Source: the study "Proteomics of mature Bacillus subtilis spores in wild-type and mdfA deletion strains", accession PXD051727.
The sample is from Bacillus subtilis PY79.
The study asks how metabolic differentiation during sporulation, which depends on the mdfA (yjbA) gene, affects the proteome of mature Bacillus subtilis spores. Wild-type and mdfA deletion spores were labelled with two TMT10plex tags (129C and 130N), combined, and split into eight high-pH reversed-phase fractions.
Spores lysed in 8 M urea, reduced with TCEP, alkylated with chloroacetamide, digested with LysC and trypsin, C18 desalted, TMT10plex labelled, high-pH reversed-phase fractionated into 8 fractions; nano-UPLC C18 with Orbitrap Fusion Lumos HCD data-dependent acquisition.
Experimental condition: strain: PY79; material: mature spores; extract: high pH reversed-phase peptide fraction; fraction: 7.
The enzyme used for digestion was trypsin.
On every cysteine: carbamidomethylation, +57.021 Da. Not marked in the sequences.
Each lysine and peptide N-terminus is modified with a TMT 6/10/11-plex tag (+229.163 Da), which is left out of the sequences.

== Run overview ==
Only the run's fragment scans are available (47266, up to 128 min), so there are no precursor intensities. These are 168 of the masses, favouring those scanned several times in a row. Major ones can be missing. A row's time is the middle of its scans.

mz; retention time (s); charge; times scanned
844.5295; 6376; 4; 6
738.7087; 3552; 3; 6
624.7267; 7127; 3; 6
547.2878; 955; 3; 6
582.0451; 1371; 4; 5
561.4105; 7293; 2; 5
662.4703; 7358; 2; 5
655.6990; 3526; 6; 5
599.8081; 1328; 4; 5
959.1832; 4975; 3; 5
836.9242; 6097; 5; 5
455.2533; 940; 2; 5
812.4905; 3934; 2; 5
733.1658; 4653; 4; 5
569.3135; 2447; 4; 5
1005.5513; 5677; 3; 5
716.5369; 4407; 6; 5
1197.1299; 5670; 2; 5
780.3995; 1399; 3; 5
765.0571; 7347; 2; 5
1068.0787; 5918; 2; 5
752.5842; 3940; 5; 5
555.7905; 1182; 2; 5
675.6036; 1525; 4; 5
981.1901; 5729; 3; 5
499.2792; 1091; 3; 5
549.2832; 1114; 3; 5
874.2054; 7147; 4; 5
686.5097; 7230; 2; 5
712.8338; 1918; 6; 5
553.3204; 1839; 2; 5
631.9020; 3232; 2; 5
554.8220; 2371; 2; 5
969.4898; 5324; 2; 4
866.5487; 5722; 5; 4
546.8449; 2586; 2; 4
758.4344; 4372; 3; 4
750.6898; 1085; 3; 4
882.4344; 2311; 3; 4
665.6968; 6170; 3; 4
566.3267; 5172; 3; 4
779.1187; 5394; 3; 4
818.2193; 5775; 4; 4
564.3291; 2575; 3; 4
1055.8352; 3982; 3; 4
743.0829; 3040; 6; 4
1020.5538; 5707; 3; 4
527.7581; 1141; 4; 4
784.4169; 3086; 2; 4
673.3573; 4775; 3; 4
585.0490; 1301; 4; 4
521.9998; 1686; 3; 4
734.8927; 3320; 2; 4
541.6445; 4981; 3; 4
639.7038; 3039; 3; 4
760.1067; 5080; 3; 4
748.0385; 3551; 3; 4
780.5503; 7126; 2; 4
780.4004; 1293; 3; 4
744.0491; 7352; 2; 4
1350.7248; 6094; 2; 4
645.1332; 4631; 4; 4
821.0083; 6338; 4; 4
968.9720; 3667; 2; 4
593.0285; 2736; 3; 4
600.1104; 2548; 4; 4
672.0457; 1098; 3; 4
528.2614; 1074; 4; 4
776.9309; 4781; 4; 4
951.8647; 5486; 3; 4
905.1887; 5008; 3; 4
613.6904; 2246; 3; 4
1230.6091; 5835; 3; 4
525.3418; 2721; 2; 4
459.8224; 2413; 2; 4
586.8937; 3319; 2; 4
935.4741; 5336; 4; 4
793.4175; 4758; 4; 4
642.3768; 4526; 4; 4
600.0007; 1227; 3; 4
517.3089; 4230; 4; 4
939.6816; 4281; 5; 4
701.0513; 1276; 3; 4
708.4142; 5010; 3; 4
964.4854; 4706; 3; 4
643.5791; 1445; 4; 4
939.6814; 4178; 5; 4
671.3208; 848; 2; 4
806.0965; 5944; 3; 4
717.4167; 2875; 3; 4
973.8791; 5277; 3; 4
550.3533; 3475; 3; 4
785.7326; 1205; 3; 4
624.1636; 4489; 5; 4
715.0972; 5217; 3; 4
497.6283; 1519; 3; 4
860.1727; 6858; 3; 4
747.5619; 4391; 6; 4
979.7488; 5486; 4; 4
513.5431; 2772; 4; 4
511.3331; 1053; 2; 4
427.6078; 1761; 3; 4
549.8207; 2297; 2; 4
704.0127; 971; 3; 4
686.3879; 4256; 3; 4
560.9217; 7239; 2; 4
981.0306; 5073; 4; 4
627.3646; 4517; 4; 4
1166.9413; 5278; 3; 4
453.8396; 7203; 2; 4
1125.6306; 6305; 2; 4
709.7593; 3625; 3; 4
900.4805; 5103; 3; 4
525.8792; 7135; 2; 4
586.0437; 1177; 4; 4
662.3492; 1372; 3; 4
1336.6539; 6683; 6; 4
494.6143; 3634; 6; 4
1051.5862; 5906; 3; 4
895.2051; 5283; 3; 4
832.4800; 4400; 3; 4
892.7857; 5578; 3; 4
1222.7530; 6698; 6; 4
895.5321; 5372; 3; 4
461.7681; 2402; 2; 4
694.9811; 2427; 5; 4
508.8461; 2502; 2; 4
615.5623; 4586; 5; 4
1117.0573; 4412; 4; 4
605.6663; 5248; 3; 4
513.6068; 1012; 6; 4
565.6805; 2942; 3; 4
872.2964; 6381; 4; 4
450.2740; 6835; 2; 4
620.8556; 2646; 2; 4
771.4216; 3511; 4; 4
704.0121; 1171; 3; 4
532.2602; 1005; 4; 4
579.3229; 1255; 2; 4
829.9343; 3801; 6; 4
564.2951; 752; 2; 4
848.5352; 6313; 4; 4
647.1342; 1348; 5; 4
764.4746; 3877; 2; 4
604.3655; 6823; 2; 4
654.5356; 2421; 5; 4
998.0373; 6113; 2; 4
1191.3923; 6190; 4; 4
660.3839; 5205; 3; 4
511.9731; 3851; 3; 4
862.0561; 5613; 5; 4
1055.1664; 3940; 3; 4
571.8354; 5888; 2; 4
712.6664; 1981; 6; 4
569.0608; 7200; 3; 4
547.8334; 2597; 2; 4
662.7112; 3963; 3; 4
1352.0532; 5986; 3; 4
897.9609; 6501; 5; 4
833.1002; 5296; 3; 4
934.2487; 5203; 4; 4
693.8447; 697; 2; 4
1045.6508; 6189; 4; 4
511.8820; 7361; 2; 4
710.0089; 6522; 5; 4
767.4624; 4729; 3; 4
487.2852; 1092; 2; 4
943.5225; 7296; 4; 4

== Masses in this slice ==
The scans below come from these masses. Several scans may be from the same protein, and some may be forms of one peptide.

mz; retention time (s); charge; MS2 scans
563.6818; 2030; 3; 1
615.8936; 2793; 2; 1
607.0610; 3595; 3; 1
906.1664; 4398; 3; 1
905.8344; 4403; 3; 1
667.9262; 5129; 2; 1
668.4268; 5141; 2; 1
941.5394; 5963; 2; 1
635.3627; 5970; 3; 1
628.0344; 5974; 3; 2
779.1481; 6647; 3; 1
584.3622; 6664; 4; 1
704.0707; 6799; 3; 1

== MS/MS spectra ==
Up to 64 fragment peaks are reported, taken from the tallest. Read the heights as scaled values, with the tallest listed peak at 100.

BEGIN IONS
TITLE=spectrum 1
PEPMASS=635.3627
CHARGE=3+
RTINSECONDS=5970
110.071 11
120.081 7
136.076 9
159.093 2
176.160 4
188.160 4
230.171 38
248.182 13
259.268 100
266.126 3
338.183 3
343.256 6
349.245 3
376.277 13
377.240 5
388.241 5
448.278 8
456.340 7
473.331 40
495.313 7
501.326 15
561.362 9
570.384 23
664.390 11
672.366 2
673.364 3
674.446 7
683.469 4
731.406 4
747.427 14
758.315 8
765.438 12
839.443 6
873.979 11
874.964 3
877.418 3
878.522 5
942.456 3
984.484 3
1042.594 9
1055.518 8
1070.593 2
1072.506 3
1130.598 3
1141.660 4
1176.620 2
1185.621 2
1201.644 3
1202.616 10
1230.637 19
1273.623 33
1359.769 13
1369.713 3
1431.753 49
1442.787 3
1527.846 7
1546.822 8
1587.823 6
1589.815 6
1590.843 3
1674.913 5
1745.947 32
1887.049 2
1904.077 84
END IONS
Rank 1: FAIIPNYVFDPK and a sodium ion in place of a proton (+21.982 Da), position not fixed by the fragments (confidence 90%)
Ion assignments:
120.081 → imm(F)
136.076 → imm(Y)
230.171 → whole tag
349.245 → a1
376.277 → y1
377.240 → b1
448.278 → b2
473.331 → y2
561.362 → b3
672.366 → y9(2+)
674.446 → b4
758.315 → int PNYVFD(na)
1230.637 → y8
1431.753 → b10
1527.846 → y11
1904.077 → parent

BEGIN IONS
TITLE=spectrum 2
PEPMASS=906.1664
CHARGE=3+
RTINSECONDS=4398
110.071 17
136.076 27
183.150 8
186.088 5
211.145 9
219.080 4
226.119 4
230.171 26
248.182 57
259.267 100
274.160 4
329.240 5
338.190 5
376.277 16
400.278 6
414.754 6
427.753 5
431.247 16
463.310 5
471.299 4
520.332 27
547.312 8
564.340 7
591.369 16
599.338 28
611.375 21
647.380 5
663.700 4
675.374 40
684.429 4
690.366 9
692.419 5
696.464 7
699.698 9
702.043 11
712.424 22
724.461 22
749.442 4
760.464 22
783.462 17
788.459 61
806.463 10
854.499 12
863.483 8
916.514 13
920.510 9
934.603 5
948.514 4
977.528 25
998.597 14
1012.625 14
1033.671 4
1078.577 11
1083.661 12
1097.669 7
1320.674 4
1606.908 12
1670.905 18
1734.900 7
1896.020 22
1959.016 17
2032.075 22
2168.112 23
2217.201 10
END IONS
Rank 1: VAM(ox)QIPLVGQLGGQTGGGGGTAGSK isolated at M+1 (confidence 98%)
Ion assignments:
230.171 → whole tag
329.240 → b1
376.277 → y1
400.278 → b2
463.310 → y2
520.332 → y3
547.312 → b3
591.369 → y4
611.375 → b4-CH4SO
647.380 → a4
675.374 → b4
692.419 → y5
724.461 → b5-CH4SO
749.442 → y6
760.464 → a5
788.459 → b5
806.463 → y7
863.483 → y8
920.510 → y9
934.603 → b7-CH4SO
977.528 → y10
998.597 → b7
1033.671 → b8-CH4SO
1078.577 → y11
1097.669 → b8
1320.674 → y14

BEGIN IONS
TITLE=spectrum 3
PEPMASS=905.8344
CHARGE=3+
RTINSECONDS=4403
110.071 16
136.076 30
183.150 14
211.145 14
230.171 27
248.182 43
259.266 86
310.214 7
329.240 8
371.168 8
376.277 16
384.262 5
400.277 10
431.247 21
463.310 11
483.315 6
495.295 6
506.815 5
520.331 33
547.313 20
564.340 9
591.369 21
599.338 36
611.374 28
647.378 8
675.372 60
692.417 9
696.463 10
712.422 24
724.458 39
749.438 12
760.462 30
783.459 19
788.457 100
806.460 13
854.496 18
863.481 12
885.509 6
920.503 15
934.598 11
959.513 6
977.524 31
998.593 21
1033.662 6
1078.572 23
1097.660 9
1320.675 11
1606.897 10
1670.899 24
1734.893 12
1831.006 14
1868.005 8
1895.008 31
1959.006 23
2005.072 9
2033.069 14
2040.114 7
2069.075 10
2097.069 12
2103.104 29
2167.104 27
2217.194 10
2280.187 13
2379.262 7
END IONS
Rank 1: VAM(ox)QIPLVGQLGGQTGGGGGTAGSK (confidence 99%)
Ion assignments:
230.171 → whole tag
310.214 → int PLV
329.240 → b1
376.277 → y1
400.277 → b2
463.310 → y2
483.315 → b3-CH4SO
495.295 → int PLVGQ
520.331 → y3
547.313 → b3
591.369 → y4
611.374 → b4-CH4SO
647.378 → a4
675.372 → b4
692.417 → y5
724.458 → b5-CH4SO
749.438 → y6
760.462 → a5
788.457 → b5
806.460 → y7
863.481 → y8
885.509 → b6
920.503 → y9
934.598 → b7-CH4SO
959.513 → y10-H2O
977.524 → y10
998.593 → b7
1033.662 → b8-CH4SO
1078.572 → y11
1097.660 → b8
1320.675 → y14
1831.006 → y19

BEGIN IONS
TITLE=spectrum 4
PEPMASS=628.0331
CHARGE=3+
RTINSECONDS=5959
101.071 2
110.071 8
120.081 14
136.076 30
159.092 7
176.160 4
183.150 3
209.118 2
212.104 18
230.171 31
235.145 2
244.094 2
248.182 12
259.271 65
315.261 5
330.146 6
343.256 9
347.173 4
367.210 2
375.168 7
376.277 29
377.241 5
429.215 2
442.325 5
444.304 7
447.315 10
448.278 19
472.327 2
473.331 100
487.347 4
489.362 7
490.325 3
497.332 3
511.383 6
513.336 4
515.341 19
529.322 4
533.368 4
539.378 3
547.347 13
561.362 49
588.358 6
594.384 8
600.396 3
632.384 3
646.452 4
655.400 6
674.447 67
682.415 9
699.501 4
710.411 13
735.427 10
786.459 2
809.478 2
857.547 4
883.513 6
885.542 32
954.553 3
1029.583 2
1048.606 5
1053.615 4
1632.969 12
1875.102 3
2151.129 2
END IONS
Against scan 1, the neutral mass is about 21.99 Da lighter. The peaks in common include scan 1's b1, b2, b3, b4, y1 and y2.
Rank 1: FAIIPNYVFDPK (confidence 99%)
Ion assignments:
120.081 → imm(F)
136.076 → imm(Y)
212.104 → int PN
230.171 → whole tag
375.168 → int PNY
376.277 → y1
377.241 → b1
448.278 → b2
473.331 → y2
533.368 → a3
561.362 → b3
588.358 → y3
646.452 → a4
674.447 → b4
735.427 → y4
857.547 → a6
885.542 → b6
1048.606 → b7

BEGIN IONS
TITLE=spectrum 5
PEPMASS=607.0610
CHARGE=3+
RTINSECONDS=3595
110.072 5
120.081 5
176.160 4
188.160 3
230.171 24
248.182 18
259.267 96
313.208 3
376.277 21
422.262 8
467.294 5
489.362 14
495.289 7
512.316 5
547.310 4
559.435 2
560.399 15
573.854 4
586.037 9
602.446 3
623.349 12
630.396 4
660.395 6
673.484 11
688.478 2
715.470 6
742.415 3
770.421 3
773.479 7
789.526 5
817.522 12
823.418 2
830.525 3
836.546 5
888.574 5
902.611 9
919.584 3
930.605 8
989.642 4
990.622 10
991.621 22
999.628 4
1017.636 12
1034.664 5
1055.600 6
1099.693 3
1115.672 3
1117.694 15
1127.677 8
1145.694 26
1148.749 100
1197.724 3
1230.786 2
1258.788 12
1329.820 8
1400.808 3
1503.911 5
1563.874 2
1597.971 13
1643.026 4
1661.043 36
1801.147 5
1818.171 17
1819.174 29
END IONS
Rank 1: KETLSQLAIK isolated at M+1 (confidence 99%)
Ion assignments:
230.171 → whole tag
376.277 → y1
489.362 → y2
559.435 → a1
560.399 → y3
673.484 → y4
688.478 → a2
789.526 → a3
817.522 → b3
888.574 → y6
902.611 → a4
930.605 → b4
989.642 → a5
999.628 → b5-H2O
1017.636 → b5
1127.677 → b6-H2O
1145.694 → b6
1230.786 → a7
1258.788 → b7
1329.820 → b8
1818.171 → parent
1819.174 → parent+i

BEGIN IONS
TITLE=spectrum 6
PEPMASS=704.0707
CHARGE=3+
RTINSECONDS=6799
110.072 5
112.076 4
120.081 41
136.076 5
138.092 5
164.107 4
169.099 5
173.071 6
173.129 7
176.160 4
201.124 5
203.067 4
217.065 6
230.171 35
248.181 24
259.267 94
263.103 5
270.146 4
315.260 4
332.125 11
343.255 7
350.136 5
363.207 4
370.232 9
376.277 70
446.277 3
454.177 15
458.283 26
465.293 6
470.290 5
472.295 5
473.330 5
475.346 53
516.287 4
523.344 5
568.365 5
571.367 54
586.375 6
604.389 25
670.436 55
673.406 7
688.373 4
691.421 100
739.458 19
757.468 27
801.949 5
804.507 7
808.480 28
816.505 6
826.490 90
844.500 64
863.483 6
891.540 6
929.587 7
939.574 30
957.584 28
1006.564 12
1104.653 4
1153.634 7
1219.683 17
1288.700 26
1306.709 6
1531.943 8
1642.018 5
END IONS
Rank 1: IDLVSSIFDSISEVK (confidence 99%)
Ion assignments:
120.081 → imm(F)
173.129 → int SI-CO
201.124 → int SI
203.067 → int DS
230.171 → whole tag
263.103 → int FD
315.260 → a1
332.125 → int FDS-H2O
343.255 → b1
350.136 → int FDS
376.277 → y1
446.277 → y6(2+)
458.283 → b2
475.346 → y2
571.367 → b3
586.375 → y3-H2O
604.389 → y3
670.436 → b4
673.406 → y4-H2O
691.421 → y4
739.458 → b5-H2O
757.468 → b5
804.507 → y5
816.505 → a6
826.490 → b6-H2O
844.500 → b6
891.540 → y6
929.587 → a7
939.574 → b7-H2O
957.584 → b7
1006.564 → y7
1104.653 → b8
1153.634 → y8
1219.683 → b9
1288.700 → b10-H2O
1306.709 → b10

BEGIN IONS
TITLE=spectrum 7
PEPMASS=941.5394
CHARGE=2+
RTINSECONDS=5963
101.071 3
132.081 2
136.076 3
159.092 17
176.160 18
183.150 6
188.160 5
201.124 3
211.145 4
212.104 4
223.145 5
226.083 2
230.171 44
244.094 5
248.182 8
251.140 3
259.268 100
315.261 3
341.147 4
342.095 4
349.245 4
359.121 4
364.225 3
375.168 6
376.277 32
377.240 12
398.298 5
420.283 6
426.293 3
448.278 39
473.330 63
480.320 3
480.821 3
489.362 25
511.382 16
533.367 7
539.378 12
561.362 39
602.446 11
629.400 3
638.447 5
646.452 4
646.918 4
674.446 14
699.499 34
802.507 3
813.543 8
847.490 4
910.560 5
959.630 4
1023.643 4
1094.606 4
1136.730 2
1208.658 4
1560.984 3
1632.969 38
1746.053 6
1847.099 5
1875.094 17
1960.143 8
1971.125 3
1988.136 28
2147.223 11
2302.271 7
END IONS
The same neutral mass as scan 4, at another charge and at about the same time. The peaks in common include scan 4's b1, b2, b3, b4, y1 and y2.
Rank 1: FAIIPNYVFDPK (confidence 90%)
Ion assignments:
136.076 → imm(Y)
230.171 → whole tag
349.245 → a1
375.168 → int PNY
376.277 → y1
377.240 → b1
420.283 → a2
448.278 → b2
473.330 → y2
533.367 → a3
561.362 → b3
646.452 → a4
674.446 → b4
1208.658 → y8

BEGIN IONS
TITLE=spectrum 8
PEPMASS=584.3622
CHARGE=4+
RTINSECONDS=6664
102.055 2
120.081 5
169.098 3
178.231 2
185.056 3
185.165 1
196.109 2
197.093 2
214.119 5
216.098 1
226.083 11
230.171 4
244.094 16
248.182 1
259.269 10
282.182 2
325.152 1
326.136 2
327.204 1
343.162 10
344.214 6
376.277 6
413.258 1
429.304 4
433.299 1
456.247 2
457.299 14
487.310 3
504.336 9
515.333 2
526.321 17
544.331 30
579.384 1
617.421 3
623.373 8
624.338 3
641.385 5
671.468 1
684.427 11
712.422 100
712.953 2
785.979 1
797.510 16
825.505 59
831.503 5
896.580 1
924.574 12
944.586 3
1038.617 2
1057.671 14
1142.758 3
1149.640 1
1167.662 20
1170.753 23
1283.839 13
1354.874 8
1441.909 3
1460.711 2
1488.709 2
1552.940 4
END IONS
Rank 1: KEDILLLASEFIQK (confidence 99%)
Ion assignments:
102.055 → imm(E)
120.081 → imm(F)
230.171 → whole tag
376.277 → y1
487.310 → y2-NH3
504.336 → y2
617.421 → y3
785.979 → b10(2+)
831.503 → b3
944.586 → b4
1057.671 → b5
1142.758 → a6
1170.753 → b6
1283.839 → b7
1354.874 → b8
1441.909 → b9
1552.940 → b10-H2O

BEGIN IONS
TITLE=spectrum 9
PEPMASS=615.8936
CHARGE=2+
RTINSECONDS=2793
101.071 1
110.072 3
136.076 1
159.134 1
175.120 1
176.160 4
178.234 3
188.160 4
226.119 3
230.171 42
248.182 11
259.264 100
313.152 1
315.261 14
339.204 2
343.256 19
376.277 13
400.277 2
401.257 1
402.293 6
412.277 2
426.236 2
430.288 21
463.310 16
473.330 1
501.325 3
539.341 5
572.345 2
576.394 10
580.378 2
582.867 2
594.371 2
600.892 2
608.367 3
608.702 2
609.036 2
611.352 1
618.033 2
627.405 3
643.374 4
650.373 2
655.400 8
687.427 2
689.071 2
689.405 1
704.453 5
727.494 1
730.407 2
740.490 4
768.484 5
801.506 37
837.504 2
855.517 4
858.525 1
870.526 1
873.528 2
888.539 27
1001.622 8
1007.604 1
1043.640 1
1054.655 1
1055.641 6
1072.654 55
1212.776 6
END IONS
Rank 1: LSPQLSK (confidence 99%)
Ion assignments:
101.071 → imm(Q)
230.171 → whole tag
313.152 → int SPQ
315.261 → a1
339.204 → int PQL
343.256 → b1
376.277 → y1
401.257 → y5(2+)
402.293 → a2
412.277 → b2-H2O
426.236 → int SPQL
430.288 → b2
463.310 → y2
576.394 → y3
627.405 → a4
655.400 → b4
687.427 → y4-NH3
704.453 → y4
740.490 → a5
768.484 → b5
801.506 → y5
837.504 → b6-H2O
855.517 → b6
870.526 → y6-H2O
888.539 → y6

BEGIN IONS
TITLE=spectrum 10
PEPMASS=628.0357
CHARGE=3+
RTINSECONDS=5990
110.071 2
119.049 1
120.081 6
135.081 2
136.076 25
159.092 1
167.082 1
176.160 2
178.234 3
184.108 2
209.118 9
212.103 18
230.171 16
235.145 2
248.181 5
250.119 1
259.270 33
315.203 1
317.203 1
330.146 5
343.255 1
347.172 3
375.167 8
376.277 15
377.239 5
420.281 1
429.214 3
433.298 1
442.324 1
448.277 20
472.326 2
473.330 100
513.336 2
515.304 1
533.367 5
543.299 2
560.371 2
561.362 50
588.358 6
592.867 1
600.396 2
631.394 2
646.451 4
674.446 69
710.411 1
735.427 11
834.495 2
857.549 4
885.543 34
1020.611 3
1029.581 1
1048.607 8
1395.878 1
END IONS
Same precursor as scan 4. The peaks in common include scan 4's b3, b4, b6, b7, y1, y2, y3 and y4.
Rank 1: FAIIPNYVFDPK (confidence 99%)
Ion assignments:
120.081 → imm(F)
136.076 → imm(Y)
184.108 → int PN-CO
212.103 → int PN
230.171 → whole tag
375.167 → int PNY
376.277 → y1
377.239 → b1
420.281 → a2
448.277 → b2
473.330 → y2
533.367 → a3
561.362 → b3
588.358 → y3
646.451 → a4
674.446 → b4
735.427 → y4
834.495 → y5
857.549 → a6
885.543 → b6
1020.611 → a7
1048.607 → b7

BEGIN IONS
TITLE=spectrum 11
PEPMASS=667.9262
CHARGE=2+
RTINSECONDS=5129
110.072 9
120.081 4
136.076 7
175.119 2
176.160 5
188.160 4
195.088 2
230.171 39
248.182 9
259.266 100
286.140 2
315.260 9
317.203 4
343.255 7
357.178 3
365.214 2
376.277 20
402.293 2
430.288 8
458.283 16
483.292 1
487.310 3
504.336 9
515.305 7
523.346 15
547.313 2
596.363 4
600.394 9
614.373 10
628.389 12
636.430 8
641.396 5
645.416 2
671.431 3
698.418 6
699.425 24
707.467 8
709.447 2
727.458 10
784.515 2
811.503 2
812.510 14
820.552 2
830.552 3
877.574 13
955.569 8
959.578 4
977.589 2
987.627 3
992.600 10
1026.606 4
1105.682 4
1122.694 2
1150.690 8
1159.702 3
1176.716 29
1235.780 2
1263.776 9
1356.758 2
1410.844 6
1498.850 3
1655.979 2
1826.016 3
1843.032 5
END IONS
Rank 1: IDGLAIFK (confidence 99%)
Ion assignments:
120.081 → imm(F)
230.171 → whole tag
286.140 → int DGL
315.260 → a1
343.255 → b1
357.178 → int DGLA
376.277 → y1
430.288 → a2
458.283 → b2
487.310 → a3
515.305 → b3
523.346 → y2
600.394 → a4
628.389 → b4
636.430 → y3
671.431 → a5
699.425 → b5
707.467 → y4
784.515 → a6
812.510 → b6
820.552 → y5
877.574 → y6
959.578 → b7
992.600 → y7

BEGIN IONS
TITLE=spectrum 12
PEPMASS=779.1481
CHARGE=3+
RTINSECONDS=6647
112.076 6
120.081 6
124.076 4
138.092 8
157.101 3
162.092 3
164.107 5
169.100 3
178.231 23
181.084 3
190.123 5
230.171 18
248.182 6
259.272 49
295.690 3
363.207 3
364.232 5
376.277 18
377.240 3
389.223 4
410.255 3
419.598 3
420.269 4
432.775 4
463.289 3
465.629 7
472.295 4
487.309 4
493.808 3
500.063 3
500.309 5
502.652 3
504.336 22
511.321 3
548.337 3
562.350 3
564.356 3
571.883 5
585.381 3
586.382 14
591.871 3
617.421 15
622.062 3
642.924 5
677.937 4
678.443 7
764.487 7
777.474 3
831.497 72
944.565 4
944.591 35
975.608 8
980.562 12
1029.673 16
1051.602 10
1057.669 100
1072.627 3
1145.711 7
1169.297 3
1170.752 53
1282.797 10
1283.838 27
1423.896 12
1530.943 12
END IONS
Rank 1: KEDILLLASEFIQK isolated at M+1 (confidence 99%)
Ion assignments:
120.081 → imm(F)
230.171 → whole tag
376.277 → y1
389.223 → int FIQ
487.309 → y2-NH3
504.336 → y2
617.421 → y3
677.937 → b8(2+)
678.443 → b8(2+)+i
764.487 → y4
831.497 → b3
944.591 → b4
980.562 → y6
1029.673 → a5
1051.602 → y7
1057.669 → b5
1170.752 → b6
1283.838 → b7
1423.896 → b9-H2O

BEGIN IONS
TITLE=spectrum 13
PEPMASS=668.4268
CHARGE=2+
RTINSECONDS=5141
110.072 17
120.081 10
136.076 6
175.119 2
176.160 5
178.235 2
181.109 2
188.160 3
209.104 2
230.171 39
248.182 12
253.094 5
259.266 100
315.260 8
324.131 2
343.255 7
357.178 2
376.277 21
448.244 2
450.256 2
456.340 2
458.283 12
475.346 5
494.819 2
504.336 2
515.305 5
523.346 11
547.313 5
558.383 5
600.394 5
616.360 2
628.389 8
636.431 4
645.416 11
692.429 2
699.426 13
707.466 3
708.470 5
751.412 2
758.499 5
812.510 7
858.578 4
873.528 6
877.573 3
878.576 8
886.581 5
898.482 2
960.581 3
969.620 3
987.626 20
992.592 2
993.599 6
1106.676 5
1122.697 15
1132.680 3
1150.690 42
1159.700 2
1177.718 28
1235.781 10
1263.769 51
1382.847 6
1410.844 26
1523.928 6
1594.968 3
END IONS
Rank 1: IDGLAIFK isolated at M+1 (confidence 99%)
Ion assignments:
120.081 → imm(F)
230.171 → whole tag
315.260 → a1
343.255 → b1
376.277 → y1
458.283 → b2
515.305 → b3
523.346 → y2
600.394 → a4
628.389 → b4
636.431 → y3
699.426 → b5
707.466 → y4
708.470 → y4+i
812.510 → b6
877.573 → y6
878.576 → y6+i

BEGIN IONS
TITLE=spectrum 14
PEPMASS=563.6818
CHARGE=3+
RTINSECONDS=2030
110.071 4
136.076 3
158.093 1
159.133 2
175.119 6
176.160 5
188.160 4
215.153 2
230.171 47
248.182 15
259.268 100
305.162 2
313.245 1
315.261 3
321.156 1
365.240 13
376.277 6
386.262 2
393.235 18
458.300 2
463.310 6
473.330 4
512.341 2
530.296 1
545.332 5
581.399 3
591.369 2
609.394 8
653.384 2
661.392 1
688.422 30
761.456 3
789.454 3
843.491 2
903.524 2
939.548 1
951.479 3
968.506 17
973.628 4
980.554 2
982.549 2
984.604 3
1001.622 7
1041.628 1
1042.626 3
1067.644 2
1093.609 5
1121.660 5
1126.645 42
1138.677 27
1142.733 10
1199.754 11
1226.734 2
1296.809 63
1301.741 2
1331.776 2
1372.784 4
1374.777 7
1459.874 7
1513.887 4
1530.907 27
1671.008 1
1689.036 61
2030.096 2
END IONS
Rank 1: YPGPKPQSK (confidence 99%)
Ion assignments:
136.076 → imm(Y)
230.171 → whole tag
365.240 → a1
376.277 → y1
393.235 → b1
463.310 → y2
512.341 → int GPK
591.369 → y3
609.394 → int PGPK
688.422 → y4
973.628 → a5
984.604 → b5-NH3
1001.622 → b5
1142.733 → y6
1199.754 → y7
1226.734 → b7
1296.809 → y8
1689.036 → parent

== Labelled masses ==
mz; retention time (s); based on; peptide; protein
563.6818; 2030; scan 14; YPGPKPQSK; pgpH
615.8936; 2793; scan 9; LSPQLSK; pgpH
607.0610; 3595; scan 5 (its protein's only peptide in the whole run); KETLSQLAIK isolated at M+1; khpB (rests on one peptide)
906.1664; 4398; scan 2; VAM(ox)QIPLVGQLGGQTGGGGGTAGSK isolated at M+1; yfkR
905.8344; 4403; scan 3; VAM(ox)QIPLVGQLGGQTGGGGGTAGSK; yfkR
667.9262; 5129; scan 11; IDGLAIFK; yfkR
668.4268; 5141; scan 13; IDGLAIFK isolated at M+1; yfkR
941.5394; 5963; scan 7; FAIIPNYVFDPK; pgpH
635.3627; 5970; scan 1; FAIIPNYVFDPK, carrying a sodium ion in place of a proton (+21.982 Da) at an undetermined site; pgpH
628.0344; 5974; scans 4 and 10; FAIIPNYVFDPK; pgpH
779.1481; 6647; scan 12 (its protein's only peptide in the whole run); KEDILLLASEFIQK isolated at M+1; rocR (rests on one peptide)
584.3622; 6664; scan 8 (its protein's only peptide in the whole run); KEDILLLASEFIQK; rocR (rests on one peptide)
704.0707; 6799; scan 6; IDLVSSIFDSISEVK; pgpH

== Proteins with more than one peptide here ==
- Scans 1, 4, 6, 7, 9, 10 and 14: 4 peptides of Cyclic-di-AMP phosphodiesterase PgpH (pgpH, P46344). These scans cover residues 99-113, 214-225, 558-564 and 621-629 of its 711 residues.
- Scans 2, 3, 11 and 13: 2 peptides of Putative spore germination protein YfkR (yfkR, O35028). These scans cover residues 47-71 and 211-218 of its 384 residues.